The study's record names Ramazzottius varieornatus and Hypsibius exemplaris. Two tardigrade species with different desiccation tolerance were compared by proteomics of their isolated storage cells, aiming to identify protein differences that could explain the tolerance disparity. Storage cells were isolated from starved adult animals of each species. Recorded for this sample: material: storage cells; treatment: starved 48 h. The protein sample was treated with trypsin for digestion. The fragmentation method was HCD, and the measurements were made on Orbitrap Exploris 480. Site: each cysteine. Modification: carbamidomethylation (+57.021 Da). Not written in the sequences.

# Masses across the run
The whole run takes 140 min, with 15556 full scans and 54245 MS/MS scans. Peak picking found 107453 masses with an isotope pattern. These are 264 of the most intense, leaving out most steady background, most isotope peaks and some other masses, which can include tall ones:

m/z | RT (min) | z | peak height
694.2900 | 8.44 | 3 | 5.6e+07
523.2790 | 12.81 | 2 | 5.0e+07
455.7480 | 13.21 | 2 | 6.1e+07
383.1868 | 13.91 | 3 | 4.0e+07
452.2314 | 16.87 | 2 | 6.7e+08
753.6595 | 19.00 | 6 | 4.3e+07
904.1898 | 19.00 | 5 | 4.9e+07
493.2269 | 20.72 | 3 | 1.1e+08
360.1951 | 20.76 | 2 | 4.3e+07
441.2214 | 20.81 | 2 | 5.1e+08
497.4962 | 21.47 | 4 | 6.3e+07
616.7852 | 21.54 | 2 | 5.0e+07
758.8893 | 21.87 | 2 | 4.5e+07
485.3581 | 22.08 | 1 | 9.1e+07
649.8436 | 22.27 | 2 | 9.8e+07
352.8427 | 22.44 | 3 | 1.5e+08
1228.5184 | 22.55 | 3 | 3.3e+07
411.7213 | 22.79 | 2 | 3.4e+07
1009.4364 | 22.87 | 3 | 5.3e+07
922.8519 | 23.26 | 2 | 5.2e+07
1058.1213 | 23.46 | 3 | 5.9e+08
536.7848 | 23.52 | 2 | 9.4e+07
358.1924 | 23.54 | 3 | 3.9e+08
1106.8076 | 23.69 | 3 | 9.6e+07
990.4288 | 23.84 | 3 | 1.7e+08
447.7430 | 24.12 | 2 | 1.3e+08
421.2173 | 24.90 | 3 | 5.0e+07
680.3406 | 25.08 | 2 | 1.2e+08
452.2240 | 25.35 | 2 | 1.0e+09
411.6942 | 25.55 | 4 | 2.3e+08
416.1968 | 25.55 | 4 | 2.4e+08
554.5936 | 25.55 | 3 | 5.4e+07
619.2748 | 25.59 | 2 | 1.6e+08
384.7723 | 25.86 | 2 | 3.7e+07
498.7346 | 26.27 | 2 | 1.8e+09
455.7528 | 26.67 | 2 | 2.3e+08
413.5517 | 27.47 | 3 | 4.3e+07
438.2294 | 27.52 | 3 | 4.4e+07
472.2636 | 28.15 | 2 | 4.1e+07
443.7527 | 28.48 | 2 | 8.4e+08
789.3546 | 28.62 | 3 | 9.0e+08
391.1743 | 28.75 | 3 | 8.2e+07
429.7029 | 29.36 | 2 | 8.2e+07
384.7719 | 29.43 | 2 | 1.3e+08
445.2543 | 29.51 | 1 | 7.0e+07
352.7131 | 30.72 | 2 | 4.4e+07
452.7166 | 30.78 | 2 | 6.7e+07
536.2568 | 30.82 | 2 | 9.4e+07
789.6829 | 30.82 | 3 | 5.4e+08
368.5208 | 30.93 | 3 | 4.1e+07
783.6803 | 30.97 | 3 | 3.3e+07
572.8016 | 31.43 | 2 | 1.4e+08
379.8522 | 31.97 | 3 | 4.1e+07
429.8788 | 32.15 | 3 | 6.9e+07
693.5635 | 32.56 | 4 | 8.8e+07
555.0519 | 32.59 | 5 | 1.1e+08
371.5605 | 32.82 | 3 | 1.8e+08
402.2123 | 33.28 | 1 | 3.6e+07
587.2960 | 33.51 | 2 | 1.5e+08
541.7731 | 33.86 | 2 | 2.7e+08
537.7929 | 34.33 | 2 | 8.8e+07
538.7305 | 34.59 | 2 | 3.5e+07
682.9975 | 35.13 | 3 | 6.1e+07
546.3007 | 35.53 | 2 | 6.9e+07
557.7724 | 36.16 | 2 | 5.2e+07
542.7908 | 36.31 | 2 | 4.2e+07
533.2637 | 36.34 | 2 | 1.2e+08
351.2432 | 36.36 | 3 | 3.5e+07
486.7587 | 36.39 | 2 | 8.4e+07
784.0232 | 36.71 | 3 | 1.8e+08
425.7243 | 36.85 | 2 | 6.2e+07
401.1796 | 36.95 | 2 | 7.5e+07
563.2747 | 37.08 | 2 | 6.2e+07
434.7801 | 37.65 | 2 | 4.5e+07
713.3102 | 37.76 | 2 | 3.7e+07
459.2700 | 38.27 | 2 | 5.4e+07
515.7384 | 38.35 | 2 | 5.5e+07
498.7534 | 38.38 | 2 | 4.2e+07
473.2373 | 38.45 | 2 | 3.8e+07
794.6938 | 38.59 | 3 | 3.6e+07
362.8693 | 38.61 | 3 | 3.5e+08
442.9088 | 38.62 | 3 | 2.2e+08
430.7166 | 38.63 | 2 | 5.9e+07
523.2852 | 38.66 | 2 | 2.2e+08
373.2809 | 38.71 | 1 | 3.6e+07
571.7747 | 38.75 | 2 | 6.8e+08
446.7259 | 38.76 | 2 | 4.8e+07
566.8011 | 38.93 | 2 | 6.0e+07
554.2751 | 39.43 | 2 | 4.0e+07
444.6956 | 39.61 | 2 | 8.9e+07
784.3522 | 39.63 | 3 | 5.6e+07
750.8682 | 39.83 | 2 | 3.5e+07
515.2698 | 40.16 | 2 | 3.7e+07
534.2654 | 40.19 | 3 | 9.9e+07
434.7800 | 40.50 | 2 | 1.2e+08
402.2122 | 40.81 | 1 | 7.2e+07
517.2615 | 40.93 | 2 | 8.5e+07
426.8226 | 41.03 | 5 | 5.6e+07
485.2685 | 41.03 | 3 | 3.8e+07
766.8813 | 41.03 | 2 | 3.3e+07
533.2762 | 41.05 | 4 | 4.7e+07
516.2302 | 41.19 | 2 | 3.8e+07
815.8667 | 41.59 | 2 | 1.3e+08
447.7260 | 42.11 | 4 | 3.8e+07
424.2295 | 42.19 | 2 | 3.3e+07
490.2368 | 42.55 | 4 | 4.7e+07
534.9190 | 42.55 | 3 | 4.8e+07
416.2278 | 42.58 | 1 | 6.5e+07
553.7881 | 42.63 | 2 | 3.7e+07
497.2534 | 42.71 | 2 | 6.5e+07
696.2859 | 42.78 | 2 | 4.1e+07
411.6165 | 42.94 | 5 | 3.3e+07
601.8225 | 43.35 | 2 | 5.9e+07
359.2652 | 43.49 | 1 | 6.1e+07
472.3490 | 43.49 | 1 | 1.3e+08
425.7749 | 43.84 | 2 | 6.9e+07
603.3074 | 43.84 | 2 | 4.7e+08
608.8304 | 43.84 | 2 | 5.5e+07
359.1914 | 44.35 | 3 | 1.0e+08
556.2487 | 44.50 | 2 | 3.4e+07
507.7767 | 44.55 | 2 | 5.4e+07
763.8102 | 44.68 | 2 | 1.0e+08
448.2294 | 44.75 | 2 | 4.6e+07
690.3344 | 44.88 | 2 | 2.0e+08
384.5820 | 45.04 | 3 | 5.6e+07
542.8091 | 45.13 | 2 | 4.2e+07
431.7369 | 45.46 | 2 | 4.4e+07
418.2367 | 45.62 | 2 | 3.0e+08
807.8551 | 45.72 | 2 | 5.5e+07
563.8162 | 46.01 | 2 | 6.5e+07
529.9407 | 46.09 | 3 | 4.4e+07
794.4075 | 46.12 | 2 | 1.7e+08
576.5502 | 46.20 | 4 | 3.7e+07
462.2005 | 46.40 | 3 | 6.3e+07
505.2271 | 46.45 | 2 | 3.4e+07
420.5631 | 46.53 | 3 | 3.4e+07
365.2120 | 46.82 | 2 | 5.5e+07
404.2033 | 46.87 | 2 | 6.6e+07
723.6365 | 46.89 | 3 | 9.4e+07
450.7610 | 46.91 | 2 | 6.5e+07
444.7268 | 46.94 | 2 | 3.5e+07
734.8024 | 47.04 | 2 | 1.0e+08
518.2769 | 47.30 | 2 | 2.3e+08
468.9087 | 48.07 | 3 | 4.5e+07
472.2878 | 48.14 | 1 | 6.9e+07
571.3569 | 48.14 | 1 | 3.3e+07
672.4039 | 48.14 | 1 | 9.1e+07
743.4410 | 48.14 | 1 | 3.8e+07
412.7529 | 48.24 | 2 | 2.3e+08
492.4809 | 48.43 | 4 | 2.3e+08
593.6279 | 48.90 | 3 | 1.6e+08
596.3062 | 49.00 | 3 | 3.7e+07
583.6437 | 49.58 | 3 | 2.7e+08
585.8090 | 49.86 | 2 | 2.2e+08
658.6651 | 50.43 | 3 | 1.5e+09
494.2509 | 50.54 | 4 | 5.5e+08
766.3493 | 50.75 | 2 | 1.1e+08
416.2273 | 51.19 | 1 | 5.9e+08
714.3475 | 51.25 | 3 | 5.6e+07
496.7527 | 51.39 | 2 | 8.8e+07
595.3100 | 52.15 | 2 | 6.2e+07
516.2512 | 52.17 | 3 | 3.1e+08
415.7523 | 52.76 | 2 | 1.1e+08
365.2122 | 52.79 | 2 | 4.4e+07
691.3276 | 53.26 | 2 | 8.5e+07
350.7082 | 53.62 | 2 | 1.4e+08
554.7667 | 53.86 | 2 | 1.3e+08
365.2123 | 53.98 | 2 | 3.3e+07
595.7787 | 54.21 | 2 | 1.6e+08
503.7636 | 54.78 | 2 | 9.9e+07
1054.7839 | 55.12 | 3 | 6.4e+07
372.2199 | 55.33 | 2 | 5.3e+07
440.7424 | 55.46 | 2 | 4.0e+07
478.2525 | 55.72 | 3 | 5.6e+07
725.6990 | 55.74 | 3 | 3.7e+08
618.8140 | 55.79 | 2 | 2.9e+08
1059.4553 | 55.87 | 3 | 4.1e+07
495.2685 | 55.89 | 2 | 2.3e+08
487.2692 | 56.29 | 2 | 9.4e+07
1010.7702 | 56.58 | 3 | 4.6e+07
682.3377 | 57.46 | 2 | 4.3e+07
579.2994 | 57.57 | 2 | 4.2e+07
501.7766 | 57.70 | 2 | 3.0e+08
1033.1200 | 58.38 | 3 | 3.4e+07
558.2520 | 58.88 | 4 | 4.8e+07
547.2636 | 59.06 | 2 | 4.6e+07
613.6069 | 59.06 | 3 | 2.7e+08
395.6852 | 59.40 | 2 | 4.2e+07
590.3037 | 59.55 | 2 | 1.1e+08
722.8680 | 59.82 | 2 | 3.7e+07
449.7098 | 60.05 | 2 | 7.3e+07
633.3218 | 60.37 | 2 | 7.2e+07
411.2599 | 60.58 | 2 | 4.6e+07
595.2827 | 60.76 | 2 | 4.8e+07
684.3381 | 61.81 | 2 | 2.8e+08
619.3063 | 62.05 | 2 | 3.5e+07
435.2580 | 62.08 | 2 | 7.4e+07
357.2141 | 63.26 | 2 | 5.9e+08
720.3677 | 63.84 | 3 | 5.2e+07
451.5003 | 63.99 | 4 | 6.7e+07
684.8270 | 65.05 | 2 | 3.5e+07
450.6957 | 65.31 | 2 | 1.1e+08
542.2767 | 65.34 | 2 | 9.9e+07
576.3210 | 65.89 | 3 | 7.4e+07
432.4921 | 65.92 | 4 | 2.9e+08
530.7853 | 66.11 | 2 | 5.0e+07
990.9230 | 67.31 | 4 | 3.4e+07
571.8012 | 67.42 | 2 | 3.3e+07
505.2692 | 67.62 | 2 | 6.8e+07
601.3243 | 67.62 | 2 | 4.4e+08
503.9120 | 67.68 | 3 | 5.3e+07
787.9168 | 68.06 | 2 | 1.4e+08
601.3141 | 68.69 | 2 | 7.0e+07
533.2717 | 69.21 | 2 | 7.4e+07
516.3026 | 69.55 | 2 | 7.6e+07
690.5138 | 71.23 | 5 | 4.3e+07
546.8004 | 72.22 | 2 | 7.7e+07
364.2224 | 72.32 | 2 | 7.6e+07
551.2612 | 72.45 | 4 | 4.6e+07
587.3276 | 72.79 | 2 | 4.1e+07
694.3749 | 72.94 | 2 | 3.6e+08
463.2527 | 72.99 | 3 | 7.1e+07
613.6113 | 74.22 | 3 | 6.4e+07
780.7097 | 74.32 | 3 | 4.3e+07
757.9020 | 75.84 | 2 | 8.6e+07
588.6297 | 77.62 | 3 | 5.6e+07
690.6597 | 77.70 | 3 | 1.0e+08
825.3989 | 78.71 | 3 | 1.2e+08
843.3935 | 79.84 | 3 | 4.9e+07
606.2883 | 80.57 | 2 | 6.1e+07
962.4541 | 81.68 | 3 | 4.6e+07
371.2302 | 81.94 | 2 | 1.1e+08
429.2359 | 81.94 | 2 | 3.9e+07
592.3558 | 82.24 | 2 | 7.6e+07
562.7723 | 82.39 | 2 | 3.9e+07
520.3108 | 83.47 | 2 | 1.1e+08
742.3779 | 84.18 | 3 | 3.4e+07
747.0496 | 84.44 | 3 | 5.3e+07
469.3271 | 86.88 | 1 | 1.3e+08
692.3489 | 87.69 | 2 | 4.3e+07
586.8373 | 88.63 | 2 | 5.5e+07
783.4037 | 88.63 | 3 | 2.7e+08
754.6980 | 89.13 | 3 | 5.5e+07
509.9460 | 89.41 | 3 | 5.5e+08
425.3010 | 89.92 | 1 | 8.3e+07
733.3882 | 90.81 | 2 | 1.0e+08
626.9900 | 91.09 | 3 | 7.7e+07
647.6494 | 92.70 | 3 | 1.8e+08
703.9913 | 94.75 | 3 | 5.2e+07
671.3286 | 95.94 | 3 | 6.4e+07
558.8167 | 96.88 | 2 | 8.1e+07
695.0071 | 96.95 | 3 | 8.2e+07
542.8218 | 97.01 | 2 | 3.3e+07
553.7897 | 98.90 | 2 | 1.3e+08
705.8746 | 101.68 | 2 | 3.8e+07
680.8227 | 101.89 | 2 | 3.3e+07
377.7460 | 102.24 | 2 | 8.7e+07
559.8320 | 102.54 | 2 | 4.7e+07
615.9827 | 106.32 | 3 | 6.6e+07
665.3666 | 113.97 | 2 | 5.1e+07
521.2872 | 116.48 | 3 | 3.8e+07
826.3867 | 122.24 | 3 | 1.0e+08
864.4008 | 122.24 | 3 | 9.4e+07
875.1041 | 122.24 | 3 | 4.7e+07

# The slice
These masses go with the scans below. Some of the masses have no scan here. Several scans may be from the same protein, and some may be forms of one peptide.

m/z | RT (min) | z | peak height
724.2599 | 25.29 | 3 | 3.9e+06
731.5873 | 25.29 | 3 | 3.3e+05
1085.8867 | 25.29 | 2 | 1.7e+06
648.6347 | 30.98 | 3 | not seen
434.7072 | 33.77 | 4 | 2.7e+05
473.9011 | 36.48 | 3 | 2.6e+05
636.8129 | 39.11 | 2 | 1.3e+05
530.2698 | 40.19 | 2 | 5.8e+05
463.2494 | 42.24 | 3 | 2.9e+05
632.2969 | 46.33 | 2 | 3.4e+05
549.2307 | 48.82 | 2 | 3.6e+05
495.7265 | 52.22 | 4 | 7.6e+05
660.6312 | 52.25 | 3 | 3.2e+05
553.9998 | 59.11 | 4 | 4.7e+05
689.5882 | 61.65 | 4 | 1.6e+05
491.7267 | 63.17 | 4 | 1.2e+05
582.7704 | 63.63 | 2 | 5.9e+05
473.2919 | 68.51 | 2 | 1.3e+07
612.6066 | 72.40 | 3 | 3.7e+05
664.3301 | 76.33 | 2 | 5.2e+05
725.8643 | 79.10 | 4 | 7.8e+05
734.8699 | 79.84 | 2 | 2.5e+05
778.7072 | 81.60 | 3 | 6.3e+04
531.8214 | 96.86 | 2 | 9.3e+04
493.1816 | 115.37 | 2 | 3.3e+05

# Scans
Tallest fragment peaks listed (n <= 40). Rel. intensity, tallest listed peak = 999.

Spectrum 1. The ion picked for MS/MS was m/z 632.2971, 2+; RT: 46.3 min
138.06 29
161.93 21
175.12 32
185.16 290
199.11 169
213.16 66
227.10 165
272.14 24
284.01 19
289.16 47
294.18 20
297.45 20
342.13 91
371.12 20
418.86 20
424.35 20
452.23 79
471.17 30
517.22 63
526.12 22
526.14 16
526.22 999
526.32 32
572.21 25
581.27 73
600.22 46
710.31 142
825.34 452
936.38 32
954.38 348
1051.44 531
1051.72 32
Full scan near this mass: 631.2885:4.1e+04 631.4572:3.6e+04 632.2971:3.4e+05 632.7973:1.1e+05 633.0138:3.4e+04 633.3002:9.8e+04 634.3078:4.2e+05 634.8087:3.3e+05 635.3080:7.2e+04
Fragment assignments:
  175.12 y1
  289.16 y3
  452.23 y4
  581.27 y5
  710.31 y6
  825.34 y7
  954.38 y8
  1051.44 y9
  526.22 y9++
  213.16 b2
  272.14 y3-NH3
  936.38 y8-H2O
  517.22 y9-H2O++
  185.16 a2
  199.11 int. PE-CO
  227.10 int. PE
  342.13 int. PED
  471.17 int. PEDE
  600.22 int. PEDEE
Sequences that fit:
1) LVPEDEEYGGR - almost certain, 99%
Protein: EGF-like domain-containing protein (RvY_15739-1, A0A1D1W3T6)

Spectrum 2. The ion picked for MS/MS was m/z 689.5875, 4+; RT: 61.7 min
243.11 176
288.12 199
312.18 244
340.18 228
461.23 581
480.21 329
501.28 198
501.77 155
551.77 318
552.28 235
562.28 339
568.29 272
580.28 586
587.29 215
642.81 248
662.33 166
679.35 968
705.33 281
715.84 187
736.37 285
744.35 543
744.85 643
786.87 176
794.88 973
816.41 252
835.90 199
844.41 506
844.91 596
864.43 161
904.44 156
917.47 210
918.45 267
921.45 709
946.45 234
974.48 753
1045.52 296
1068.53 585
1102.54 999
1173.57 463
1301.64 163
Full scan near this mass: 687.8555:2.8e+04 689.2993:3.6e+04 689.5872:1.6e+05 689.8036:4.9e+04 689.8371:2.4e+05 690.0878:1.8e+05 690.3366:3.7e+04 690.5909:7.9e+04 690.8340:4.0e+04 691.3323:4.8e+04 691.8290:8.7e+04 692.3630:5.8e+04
Fragment assignments:
  312.18 y2
  568.29 y4
  816.41 y6
  917.47 y7
  974.48 y8
  1045.52 y9
  1102.54 y10
  551.77 y10++
  1173.57 y11
  587.29 y11++
  1301.64 y12
  715.84 y13++
  744.35 y14++
  794.88 y15++
  844.41 y16++
  946.45 y18++
  580.28 b5
  679.35 b6
  340.18 b6++
  736.37 b7
  864.43 b8
  921.45 b9
  461.23 b9++
  1068.53 b10
  642.81 y12-NH3++
  835.90 y16-NH3++
  562.28 b5-H2O
  662.33 b6-NH3
  904.44 b9-NH3
  243.11 int. NQ
  288.12 int. TGE
  744.85 y14++ iso1
  844.91 y16++ iso1
Sequences that fit:
1) HNQSLVGQGFVTGEQAGAGTTFQQHR - almost certain, 99%
Protein: Uncharacterized protein (RvY_12595-1, A0A1D1VP88)

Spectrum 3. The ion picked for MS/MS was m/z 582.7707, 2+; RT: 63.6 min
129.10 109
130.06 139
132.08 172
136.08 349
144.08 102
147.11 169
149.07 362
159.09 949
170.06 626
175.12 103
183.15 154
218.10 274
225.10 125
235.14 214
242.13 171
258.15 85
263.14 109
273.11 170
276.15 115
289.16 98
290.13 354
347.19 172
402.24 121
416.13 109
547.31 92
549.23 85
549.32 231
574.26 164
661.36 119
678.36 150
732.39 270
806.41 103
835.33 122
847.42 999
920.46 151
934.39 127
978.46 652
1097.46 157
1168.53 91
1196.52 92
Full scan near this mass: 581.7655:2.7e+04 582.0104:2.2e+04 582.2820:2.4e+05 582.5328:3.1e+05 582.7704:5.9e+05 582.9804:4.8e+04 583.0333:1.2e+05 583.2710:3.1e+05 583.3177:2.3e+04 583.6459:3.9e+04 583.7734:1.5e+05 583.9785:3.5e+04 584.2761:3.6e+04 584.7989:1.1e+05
Fragment assignments:
  147.11 y1
  276.15 y2
  347.19 y3
  547.31 y5
  661.36 y6
  732.39 y7
  847.42 y8
  978.46 y9
  129.10 y1-H2O
  258.15 y2-H2O
  290.13 a2
  574.26 prec-NH3++
  159.09 Imm-W
Sequences that fit:
1) WMDANSLAEK - almost certain, 99%
Protein: HSP70-12 (RvY_12994-1, A0A1D1VNM2)

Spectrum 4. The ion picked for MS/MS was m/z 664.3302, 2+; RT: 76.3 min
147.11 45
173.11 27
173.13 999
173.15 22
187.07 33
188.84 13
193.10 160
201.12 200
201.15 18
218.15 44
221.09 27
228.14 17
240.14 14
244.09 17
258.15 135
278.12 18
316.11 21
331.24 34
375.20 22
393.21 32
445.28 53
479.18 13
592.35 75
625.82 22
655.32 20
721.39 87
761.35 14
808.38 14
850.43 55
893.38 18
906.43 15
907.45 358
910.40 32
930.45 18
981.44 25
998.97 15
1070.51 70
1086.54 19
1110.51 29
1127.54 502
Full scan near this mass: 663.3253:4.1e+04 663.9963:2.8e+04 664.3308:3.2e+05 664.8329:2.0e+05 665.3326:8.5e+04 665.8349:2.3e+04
Fragment assignments:
  147.11 y1
  218.15 y2
  331.24 y3
  445.28 y4
  592.35 y5
  721.39 y6
  850.43 y7
  907.45 y8
  1070.51 y9
  1127.54 y10
  201.12 b2
  258.15 b3
  1110.51 b10
  240.14 b3-H2O
  173.13 a2
  187.07 int. GE
  193.10 int. GY-CO
  221.09 int. GY
  228.14 int. NL
  278.12 int. GYG
  316.11 int. GEE
  375.20 int. FNL
  479.18 int. YGEE
Sequences that fit:
1) SIGYGEEFNLAK - almost certain, 99%
Protein: Archease domain-containing protein (RvY_15860, A0A1D1VZH1)

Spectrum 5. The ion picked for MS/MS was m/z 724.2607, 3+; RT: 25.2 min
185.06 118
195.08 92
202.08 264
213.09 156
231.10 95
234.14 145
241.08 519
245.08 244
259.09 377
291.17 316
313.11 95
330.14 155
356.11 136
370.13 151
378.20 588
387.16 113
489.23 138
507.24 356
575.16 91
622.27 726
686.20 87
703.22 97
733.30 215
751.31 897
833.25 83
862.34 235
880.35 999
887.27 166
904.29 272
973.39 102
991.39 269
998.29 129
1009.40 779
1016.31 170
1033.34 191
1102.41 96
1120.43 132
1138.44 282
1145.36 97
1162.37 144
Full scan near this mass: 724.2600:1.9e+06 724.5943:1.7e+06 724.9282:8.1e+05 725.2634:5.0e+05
Fragment assignments:
  234.14 y2
  291.17 y3
  378.20 y4
  507.24 y5
  622.27 y6
  751.31 y7
  880.35 y8
  1009.40 y9
  1138.44 y10
  202.08 b2
  330.14 b3
  387.16 b4
  904.29 b9
  1033.34 b10
  489.23 y5-H2O
  733.30 y7-H2O
  862.34 y8-H2O
  991.39 y9-H2O
  1120.43 y10-H2O
  185.06 b2-NH3
  313.11 b3-NH3
  887.27 b9-NH3
  1016.31 b10-NH3
  1145.36 b11-NH3
  231.10 int. EE-CO
  241.08 int. EE-H2O
  245.08 int. DE
  259.09 int. EE
Sequences that fit:
1) SNQGGDDDDEEEEEDESGSK - almost certain, 99%
Protein: Uncharacterized protein (RvY_08907-1, A0A1D1VA20)

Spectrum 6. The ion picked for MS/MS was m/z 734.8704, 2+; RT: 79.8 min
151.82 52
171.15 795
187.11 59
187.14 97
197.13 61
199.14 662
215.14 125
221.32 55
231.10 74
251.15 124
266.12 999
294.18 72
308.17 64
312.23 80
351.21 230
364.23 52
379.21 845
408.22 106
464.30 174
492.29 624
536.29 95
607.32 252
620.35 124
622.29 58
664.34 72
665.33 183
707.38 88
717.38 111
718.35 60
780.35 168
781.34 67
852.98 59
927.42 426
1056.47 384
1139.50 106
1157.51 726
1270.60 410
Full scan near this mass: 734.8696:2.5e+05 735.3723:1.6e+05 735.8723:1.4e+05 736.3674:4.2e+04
Fragment assignments:
  294.18 y2
  408.22 y3
  536.29 y4
  665.33 y5
  780.35 y6
  927.42 y7
  1056.47 y8
  1157.51 y9
  1270.60 y10
  199.14 b2
  312.23 b3
  1139.50 y9-H2O
  171.15 a2
  187.14 int. IT-CO
  197.13 int. IT-H2O
  215.14 int. IT
  231.10 int. TE
Sequences that fit:
1) VVITEFDEQNFK - almost certain, 99%
Protein: Archease domain-containing protein (RvY_15860, A0A1D1VZH1)

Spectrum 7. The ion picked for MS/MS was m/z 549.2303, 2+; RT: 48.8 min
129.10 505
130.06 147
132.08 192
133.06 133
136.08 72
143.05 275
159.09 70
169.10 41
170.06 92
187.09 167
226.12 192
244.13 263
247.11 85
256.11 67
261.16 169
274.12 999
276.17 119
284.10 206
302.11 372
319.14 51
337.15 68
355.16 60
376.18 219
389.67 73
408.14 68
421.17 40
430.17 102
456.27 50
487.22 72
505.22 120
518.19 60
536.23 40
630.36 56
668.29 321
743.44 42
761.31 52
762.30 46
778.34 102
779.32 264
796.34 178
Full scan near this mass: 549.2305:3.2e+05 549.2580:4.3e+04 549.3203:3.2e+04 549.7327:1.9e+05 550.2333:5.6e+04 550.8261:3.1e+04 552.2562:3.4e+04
Fragment assignments:
  133.06 y1
  261.16 y2
  376.18 y3
  505.22 y4
  668.29 y5
  796.34 y6
  302.11 b2
  430.17 b3
  244.13 y2-NH3
  487.22 y4-H2O
  779.32 y6-NH3
  389.67 y6-H2O++
  284.10 b2-H2O
  274.12 a2
  408.14 int. YED
  421.17 int. QYE
  536.23 int. YEDK
  136.08 Imm-Y
  159.09 Imm-W
Sequences that fit:
1) DWQYEDKN - highly likely, 95%
Protein: Uncharacterized protein (RvY_12595-1, A0A1D1VP88)

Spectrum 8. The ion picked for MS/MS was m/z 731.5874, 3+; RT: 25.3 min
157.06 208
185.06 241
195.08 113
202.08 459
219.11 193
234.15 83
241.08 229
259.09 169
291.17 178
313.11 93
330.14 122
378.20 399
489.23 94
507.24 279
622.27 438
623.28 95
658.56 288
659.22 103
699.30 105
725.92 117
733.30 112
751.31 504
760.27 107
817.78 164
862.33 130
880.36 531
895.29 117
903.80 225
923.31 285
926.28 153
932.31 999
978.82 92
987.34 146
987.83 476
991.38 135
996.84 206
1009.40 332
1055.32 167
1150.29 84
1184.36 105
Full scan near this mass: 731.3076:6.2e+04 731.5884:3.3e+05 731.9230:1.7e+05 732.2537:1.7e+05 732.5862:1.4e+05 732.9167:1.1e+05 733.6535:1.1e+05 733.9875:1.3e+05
Against scan 5, this peptide measures about 21.98 Da heavier. Recurring here: that scan's y2, y3, y4, y5, y6, y7, y8 and y9. Shifted by that mass: that scan's b9 to 926.28, b10 to 1055.32.
Fragment assignments:
  234.15 y2
  291.17 y3
  378.20 y4
  507.24 y5
  622.27 y6
  751.31 y7
  880.36 y8
  1009.40 y9
  760.27 y13++
  817.78 y14++
  903.80 y16++
  932.31 y17++
  202.08 b2
  330.14 b3
  926.28 b9
  1055.32 b10
  1184.36 b11
  489.23 y5-H2O
  733.30 y7-H2O
  862.33 y8-H2O
  991.38 y9-H2O
  895.29 y16-NH3++
  923.31 y17-H2O++
  987.34 y18-H2O++
  987.83 y18-NH3++
  185.06 b2-NH3
  313.11 b3-NH3
  725.92 prec-NH3+++
  241.08 int. EE-H2O
  259.09 int. EE
Sequences that fit:
1) SNQGGDDDDEEEEEDESGSK, carrying a sodium ion in place of a proton (+21.982 Da) at an undetermined site - highly likely, 90%
Protein: Uncharacterized protein (RvY_08907-1, A0A1D1VA20)

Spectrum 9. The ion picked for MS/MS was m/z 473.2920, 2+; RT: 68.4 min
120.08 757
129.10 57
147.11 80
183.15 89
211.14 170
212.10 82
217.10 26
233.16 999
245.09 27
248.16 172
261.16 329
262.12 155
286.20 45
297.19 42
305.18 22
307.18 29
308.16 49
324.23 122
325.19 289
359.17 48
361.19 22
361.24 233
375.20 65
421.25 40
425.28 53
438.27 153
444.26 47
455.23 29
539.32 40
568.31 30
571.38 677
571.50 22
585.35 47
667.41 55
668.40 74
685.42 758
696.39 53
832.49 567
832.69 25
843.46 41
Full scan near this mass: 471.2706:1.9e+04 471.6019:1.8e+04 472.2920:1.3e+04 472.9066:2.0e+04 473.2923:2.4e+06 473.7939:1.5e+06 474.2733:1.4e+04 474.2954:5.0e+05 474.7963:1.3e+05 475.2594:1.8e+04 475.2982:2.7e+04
Fragment assignments:
  147.11 y1
  248.16 y2
  361.24 y3
  571.38 y5
  286.20 y5++
  685.42 y6
  832.49 y7
  261.16 b2
  375.20 b3
  129.10 y1-H2O
  667.41 y6-H2O
  668.40 y6-NH3
  455.23 b4-NH3
  568.31 b5-NH3
  233.16 a2
  183.15 int. PI-CO
  211.14 int. PI
  212.10 int. NP
  262.12 int. FN
  324.23 int. PII
  325.19 int. NPI
  359.17 int. FNP
  425.28 int. PIIT
  438.27 int. NPII
  120.08 Imm-F
Sequences that fit:
1) IFNPIITK - almost certain, 99%
Protein: HSP70-12 (RvY_12994-1, A0A1D1VNM2)

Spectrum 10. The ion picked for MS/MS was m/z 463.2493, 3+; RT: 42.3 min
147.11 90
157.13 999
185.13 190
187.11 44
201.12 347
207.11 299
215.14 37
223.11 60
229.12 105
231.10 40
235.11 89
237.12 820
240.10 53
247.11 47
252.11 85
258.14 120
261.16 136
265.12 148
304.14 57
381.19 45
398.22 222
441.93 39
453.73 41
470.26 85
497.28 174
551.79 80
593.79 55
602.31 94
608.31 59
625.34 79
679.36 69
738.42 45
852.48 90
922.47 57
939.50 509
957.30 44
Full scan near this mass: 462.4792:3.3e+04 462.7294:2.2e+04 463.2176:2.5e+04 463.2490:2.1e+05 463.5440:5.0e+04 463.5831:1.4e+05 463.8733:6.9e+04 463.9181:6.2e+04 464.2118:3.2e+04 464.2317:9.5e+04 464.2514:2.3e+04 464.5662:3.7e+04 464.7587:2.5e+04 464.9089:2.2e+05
Fragment assignments:
  147.11 y1
  261.16 y2
  398.22 y3
  497.28 y4
  625.34 y5
  738.42 y6
  852.48 y7
  939.50 y8
  470.26 y8++
  551.79 y9++
  602.31 y10++
  185.13 b2
  381.19 y3-NH3
  608.31 y5-NH3
  922.47 y8-NH3
  593.79 y10-NH3++
  157.13 a2
  215.14 int. IT
  237.12 int. TY-CO
  247.11 int. TY-H2O
  252.11 int. HN
  265.12 int. TY
Sequences that fit:
1) AITYSNLQVHNK - almost certain, 99%
Protein: Archease domain-containing protein (RvY_15860, A0A1D1VZH1)

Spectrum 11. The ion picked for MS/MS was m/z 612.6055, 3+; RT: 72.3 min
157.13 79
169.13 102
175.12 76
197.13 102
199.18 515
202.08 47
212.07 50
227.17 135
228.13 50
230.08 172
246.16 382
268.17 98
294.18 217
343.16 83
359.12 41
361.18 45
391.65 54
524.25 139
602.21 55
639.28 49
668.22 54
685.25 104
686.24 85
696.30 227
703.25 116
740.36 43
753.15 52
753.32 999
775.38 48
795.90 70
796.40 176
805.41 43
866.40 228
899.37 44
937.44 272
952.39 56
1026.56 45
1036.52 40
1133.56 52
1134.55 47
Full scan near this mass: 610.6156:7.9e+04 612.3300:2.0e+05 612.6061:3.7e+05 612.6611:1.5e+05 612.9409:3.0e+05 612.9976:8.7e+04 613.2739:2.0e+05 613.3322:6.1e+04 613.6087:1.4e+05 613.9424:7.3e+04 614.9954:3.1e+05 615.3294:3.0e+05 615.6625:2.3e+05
Fragment assignments:
  175.12 y1
  246.16 y2
  361.18 y3
  524.25 y4
  639.28 y5
  696.30 y6
  753.32 y7
  866.40 y8
  937.44 y9
  1133.56 y11
  230.08 b2
  359.12 b3
  602.21 b6
  703.25 b7
  899.37 b9
  212.07 b2-H2O
  685.25 b7-H2O
  952.39 b10-H2O
  202.08 a2
  169.13 int. PV-CO
  197.13 int. PV
  228.13 int. LGG
  268.17 int. PVA
  343.16 int. LGGD
Sequences that fit:
1) DNEDGATPVALGGDYDAR - almost certain, 99%
Protein: Uncharacterized protein (RvY_12595-1, A0A1D1VP88)

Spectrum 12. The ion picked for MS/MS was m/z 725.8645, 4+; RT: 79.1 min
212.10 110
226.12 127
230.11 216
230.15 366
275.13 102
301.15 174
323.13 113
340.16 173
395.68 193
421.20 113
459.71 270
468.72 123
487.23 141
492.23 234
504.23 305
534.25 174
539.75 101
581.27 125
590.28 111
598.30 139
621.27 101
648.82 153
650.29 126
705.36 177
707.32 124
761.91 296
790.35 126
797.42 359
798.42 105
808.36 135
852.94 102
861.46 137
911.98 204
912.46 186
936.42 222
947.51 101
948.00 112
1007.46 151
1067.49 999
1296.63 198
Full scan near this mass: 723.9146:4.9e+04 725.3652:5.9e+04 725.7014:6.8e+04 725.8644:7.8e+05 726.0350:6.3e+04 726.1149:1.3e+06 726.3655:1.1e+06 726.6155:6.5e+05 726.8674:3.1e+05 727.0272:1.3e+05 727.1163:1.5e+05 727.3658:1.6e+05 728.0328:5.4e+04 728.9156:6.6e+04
Fragment assignments:
  421.20 y4
  492.23 y5
  621.27 y6
  1067.49 y10
  534.25 y10++
  598.30 y11++
  1296.63 y12
  648.82 y12++
  705.36 y13++
  761.91 y14++
  797.42 y15++
  861.46 y16++
  911.98 y17++
  212.10 b2
  340.16 b3
  487.23 b4
  650.29 b5
  707.32 b6
  808.36 b7
  936.42 b8
  1007.46 b9
  275.13 y2-H2O
  852.94 y16-NH3++
  323.13 b3-NH3
  790.35 b7-H2O
  226.12 int. PQ
  230.11 int. TQ
  230.15 int. TK
  301.15 int. TQA
Sequences that fit:
1) NPQFYGTQAATQALITKPTTFEAGAHH - highly likely, 95%
Protein: EGF-like domain-containing protein (RvY_15739-1, A0A1D1W3T6)

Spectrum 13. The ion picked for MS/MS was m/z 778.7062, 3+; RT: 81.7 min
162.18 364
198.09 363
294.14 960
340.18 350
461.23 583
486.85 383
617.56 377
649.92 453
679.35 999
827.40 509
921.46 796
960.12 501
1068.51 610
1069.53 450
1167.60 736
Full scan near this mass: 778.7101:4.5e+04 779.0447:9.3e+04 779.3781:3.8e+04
Relative to scan 2, the neutral mass is about 421.22 Da lighter. Recurring here: that scan's b6, b6++, b9, b9++ and b10.
Fragment assignments:
  294.14 y2
  679.35 b6
  340.18 b6++
  921.46 b9
  461.23 b9++
  1068.51 b10
  1167.60 b11
  827.40 b16++
Sequences that fit:
1) HNQSLVGQGFVTGEQAGAGTTFQ - highly likely, 90%
Protein: Uncharacterized protein (RvY_12595-1, A0A1D1VP88)

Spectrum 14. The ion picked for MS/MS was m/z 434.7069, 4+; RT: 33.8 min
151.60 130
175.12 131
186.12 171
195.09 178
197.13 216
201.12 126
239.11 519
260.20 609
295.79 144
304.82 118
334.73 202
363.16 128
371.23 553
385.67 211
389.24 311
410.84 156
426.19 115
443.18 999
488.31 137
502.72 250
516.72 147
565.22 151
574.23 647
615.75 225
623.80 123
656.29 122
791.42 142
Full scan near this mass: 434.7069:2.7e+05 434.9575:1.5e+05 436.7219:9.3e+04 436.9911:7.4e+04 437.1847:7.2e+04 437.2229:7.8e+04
Fragment assignments:
  260.20 y2
  389.24 y3
  488.31 y4
  239.11 b2
  385.67 b6++
  443.18 b7++
  295.79 b7+++
  516.72 b8++
  574.23 b9++
  371.23 y3-H2O
  186.12 y3-H2O++
  565.22 b9-H2O++
  615.75 b10-H2O++
  201.12 int. TV
Sequences that fit:
1) THQHEHDFDTVELK - almost certain, 99%
Protein: Zinc transporter ZIP14 (RvY_13990-1, A0A1D1VX52)

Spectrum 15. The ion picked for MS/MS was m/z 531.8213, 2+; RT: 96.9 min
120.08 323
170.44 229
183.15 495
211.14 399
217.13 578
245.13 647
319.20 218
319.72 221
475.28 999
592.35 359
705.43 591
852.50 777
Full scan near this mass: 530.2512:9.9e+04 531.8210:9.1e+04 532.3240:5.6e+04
Fragment assignments:
  592.35 y5
  705.43 y6
  852.50 y7
  475.28 y8++
  211.14 b2
  183.15 a2
  217.13 int. PF-CO
  245.13 int. PF
  120.08 Imm-F
Sequences that fit:
1) LPFIAFQVK - highly likely, 90%
Protein: Uncharacterized protein (RvY_18839-1, A0A1D1W770)

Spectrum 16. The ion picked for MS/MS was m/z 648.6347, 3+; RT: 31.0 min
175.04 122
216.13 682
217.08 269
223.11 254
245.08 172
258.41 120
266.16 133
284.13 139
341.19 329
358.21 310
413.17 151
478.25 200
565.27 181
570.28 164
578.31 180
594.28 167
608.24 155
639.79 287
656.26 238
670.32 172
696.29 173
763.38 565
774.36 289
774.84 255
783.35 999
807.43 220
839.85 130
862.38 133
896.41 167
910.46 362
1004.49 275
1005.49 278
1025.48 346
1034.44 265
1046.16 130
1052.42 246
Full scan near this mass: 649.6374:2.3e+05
Fragment assignments:
  341.19 y3
  478.25 y4
  763.38 y7
  910.46 y8
  1025.48 y9
  670.32 y12++
  783.35 y14++
  565.27 y15+++
  594.28 y16+++
  1034.44 b9
  266.16 y2-H2O
  774.36 y14-H2O++
  774.84 y14-NH3++
  223.11 a2
  216.13 int. SK
  413.17 int. PEGE
Sequences that fit:
1) YSKPEGEQDFDAVHGHK - highly likely, 90%
Protein: Uncharacterized protein (RvY_12595-1, A0A1D1VP88)

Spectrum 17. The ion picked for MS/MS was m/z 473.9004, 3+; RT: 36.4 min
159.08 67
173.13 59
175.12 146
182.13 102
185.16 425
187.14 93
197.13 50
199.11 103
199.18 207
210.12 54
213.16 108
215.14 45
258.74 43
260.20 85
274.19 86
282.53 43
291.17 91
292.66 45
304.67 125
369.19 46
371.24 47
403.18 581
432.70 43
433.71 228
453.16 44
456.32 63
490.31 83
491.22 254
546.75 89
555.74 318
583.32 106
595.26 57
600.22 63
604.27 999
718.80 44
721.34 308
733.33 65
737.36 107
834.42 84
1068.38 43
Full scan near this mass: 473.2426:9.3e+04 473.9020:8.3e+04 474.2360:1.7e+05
Against scan 1, this peptide measures about 156.10 Da heavier. The peaks in common include that scan's b2 and y1. Moved by the same mass, divided by the ion's charge: scan 1's y9++ to 604.27 (y10++ here).
Fragment assignments:
  175.12 y1
  304.67 y5++
  369.19 y6++
  433.71 y7++
  491.22 y8++
  555.74 y9++
  604.27 y10++
  403.18 y10+++
  213.16 b2
  595.26 y10-H2O++
  185.16 a2
  197.13 int. VP
Sequences that fit:
1) LVPEDEEYGGRR - almost certain, 99%
Protein: EGF-like domain-containing protein (RvY_15739-1, A0A1D1W3T6)

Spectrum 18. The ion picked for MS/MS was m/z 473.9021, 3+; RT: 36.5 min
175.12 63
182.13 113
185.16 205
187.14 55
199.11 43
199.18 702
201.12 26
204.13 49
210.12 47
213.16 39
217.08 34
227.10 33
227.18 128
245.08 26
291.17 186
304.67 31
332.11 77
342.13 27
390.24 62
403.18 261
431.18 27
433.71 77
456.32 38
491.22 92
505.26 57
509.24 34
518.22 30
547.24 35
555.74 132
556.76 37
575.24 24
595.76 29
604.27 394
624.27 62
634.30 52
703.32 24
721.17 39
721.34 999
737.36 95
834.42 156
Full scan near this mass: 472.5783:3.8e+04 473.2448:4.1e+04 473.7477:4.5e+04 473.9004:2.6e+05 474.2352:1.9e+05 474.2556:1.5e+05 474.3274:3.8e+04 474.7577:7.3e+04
Same precursor as scan 17 and at about the same time. Recurring here: scan 17's b2, y1, y5++, y7++, y8++, y9++, y10++ and y10+++.
Fragment assignments:
  175.12 y1
  304.67 y5++
  433.71 y7++
  491.22 y8++
  555.74 y9++
  604.27 y10++
  403.18 y10+++
  213.16 b2
  185.16 a2
  342.13 int. PED
Sequences that fit:
1) LVPEDEEYGGRR - almost certain, 99%
Protein: EGF-like domain-containing protein (RvY_15739-1, A0A1D1W3T6)
Likely also present: LISEDVSGK/2 at m/z 474.26, with y2 204.13, b2 227.18, y3 291.17, y4 390.24, y5 505.26, y6 634.30, y7 721.34, y8 834.42

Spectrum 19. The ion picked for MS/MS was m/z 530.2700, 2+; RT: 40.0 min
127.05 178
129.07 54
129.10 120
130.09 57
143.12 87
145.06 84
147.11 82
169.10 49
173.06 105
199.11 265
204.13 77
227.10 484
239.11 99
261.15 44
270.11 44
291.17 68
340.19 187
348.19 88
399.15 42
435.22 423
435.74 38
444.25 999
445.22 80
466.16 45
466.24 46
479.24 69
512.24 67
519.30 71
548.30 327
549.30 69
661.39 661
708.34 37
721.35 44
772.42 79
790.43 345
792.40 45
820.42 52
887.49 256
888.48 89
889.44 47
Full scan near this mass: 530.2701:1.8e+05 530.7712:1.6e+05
Fragment assignments:
  147.11 y1
  204.13 y2
  291.17 y3
  348.19 y4
  435.22 y5
  548.30 y6
  661.39 y7
  790.43 y8
  887.49 y9
  444.25 y9++
  173.06 b2
  270.11 b3
  399.15 b4
  512.24 b5
  129.10 y1-H2O
  130.09 y1-NH3
  772.42 y8-H2O
  145.06 a2
  199.11 int. PE-CO
  227.10 int. PE
  340.19 int. PEL
Sequences that fit:
1) GDPELISGSGK - almost certain, 99%
Protein: Uncharacterized protein (RvY_12595-1, A0A1D1VP88)

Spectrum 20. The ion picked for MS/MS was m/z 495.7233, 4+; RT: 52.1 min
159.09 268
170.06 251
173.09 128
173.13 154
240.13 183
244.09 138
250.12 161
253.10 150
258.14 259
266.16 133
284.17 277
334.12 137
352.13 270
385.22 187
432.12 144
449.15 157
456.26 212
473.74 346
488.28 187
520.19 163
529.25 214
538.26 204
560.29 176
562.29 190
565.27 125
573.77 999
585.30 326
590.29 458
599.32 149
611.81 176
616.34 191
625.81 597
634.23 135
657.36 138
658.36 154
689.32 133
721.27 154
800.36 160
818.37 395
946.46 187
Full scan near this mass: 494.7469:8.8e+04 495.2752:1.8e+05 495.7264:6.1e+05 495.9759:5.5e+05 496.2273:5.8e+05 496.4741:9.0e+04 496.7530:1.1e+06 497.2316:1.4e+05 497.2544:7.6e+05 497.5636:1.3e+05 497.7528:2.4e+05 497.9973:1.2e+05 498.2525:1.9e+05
Fragment assignments:
  284.17 y2
  689.32 y5
  818.37 y6
  946.46 y7
  473.74 y7++
  538.26 y8++
  573.77 y9++
  334.12 b2
  449.15 b3
  520.19 b4
  634.23 b5
  721.27 b6
  266.16 y2-H2O
  800.36 y6-H2O
  529.25 y8-H2O++
  240.13 int. EK-H2O
  258.14 int. EK
  159.09 Imm-W
Sequences that fit:
1) WM[Oxidation]DANSLAEKEEFEHK - highly likely, 90%
Protein: HSP70-12 (RvY_12994-1, A0A1D1VNM2)

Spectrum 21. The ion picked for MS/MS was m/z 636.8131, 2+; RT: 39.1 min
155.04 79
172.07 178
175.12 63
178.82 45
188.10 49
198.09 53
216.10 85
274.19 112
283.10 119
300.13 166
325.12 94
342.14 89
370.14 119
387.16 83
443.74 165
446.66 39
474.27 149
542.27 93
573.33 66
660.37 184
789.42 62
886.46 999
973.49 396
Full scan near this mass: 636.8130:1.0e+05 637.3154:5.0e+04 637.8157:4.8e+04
Fragment assignments:
  175.12 y1
  274.19 y2
  474.27 y4
  573.33 y5
  660.37 y6
  789.42 y7
  886.46 y8
  443.74 y8++
  973.49 y9
  172.07 b2
  300.13 b3
  387.16 b4
  542.27 y10-H2O++
  155.04 b2-NH3
  283.10 b3-NH3
  370.14 b4-NH3
  188.10 int. QS-CO
  198.09 int. QS-H2O
  216.10 int. QS
Sequences that fit:
1) GNQSPESVAEVR - almost certain, 99%
Protein: MIF4G domain-containing protein (RvY_01968-1, A0A1D1UQ71)

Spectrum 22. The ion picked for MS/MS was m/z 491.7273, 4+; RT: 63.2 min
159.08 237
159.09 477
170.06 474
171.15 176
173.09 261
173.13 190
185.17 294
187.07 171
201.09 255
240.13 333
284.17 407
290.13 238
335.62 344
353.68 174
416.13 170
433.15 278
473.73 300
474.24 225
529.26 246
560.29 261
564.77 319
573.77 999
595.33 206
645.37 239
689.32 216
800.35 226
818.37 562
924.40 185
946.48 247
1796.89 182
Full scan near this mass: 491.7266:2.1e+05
Relative to scan 20, the neutral mass is about 15.98 Da lighter. The peaks in common include that scan's y2, y5, y6, y7 and y7++.
Fragment assignments:
  284.17 y2
  560.29 y4
  689.32 y5
  818.37 y6
  946.48 y7
  473.73 y7++
  433.15 b3
  573.77 b10++
  529.26 y8-H2O++
  800.35 b7-H2O
  564.77 b10-H2O++
  290.13 a2
  159.08 int. DA-CO
  173.09 int. AE-CO
  187.07 int. DA
  201.09 int. AE
  159.09 Imm-W
Sequences that fit:
1) WMDANSLAEKEEFEHK - highly likely, 90%
Protein: HSP70-12 (RvY_12994-1, A0A1D1VNM2)

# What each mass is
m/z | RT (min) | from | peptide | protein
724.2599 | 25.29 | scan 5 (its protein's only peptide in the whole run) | SNQGGDDDDEEEEEDESGSK | Uncharacterized protein (A0A1D1VA20) (rests on one peptide)
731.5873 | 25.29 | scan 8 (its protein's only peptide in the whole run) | SNQGGDDDDEEEEEDESGSK + a sodium ion in place of a proton (+21.982 Da) (site open) | Uncharacterized protein (A0A1D1VA20) (rests on one peptide)
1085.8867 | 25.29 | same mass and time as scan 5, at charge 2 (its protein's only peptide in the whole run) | SNQGGDDDDEEEEEDESGSK | Uncharacterized protein (A0A1D1VA20) (rests on one peptide)
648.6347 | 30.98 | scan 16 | YSKPEGEQDFDAVHGHK | Uncharacterized protein (A0A1D1VP88)
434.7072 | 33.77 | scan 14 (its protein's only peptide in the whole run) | THQHEHDFDTVELK | Zinc transporter ZIP14 (A0A1D1VX52) (rests on one peptide)
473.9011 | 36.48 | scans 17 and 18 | LVPEDEEYGGRR | EGF-like domain-containing protein (A0A1D1W3T6)
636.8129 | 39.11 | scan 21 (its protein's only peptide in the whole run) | GNQSPESVAEVR | MIF4G domain-containing protein (A0A1D1UQ71) (rests on one peptide)
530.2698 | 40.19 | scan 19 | GDPELISGSGK | Uncharacterized protein (A0A1D1VP88)
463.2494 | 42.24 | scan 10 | AITYSNLQVHNK | Archease domain-containing protein (A0A1D1VZH1)
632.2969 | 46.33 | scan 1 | LVPEDEEYGGR | EGF-like domain-containing protein (A0A1D1W3T6)
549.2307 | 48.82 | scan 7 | DWQYEDKN | Uncharacterized protein (A0A1D1VP88)
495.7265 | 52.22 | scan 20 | WM[Oxidation]DANSLAEKEEFEHK | HSP70-12 (A0A1D1VNM2)
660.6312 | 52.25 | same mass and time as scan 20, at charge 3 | WM[Oxidation]DANSLAEKEEFEHK | HSP70-12 (A0A1D1VNM2)
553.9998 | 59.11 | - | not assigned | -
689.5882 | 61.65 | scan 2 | HNQSLVGQGFVTGEQAGAGTTFQQHR | Uncharacterized protein (A0A1D1VP88)
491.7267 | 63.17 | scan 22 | WMDANSLAEKEEFEHK | HSP70-12 (A0A1D1VNM2)
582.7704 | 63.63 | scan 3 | WMDANSLAEK | HSP70-12 (A0A1D1VNM2)
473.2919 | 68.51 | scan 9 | IFNPIITK | HSP70-12 (A0A1D1VNM2)
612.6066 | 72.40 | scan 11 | DNEDGATPVALGGDYDAR | Uncharacterized protein (A0A1D1VP88)
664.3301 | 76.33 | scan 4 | SIGYGEEFNLAK | Archease domain-containing protein (A0A1D1VZH1)
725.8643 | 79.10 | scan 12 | NPQFYGTQAATQALITKPTTFEAGAHH | EGF-like domain-containing protein (A0A1D1W3T6)
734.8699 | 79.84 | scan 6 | VVITEFDEQNFK | Archease domain-containing protein (A0A1D1VZH1)
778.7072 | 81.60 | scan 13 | HNQSLVGQGFVTGEQAGAGTTFQ | Uncharacterized protein (A0A1D1VP88)
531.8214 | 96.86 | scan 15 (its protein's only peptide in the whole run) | LPFIAFQVK | Uncharacterized protein (A0A1D1W770) (rests on one peptide)
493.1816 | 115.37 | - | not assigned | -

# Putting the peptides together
- Scans 1, 12, 17 and 18: 3 peptides of EGF-like domain-containing protein (RvY_15739-1, A0A1D1W3T6). These scans cover residues 179-190 and 215-241 of its 241 residues.
- Scans 2, 7, 11, 13, 16 and 19: 6 peptides of Uncharacterized protein (RvY_12595-1, A0A1D1VP88). These scans cover residues 47-118 and 134-141 of its 141 residues.
- Scans 3, 9, 20 and 22: 3 peptides of HSP70-12 (RvY_12994-1, A0A1D1VNM2). These scans cover residues 580-595 and 602-609 of its 650 residues.
- Scans 4, 6 and 10: 3 peptides of Archease domain-containing protein (RvY_15860, A0A1D1VZH1). These scans cover residues 52-63, 66-77 and 86-97 of its 109 residues.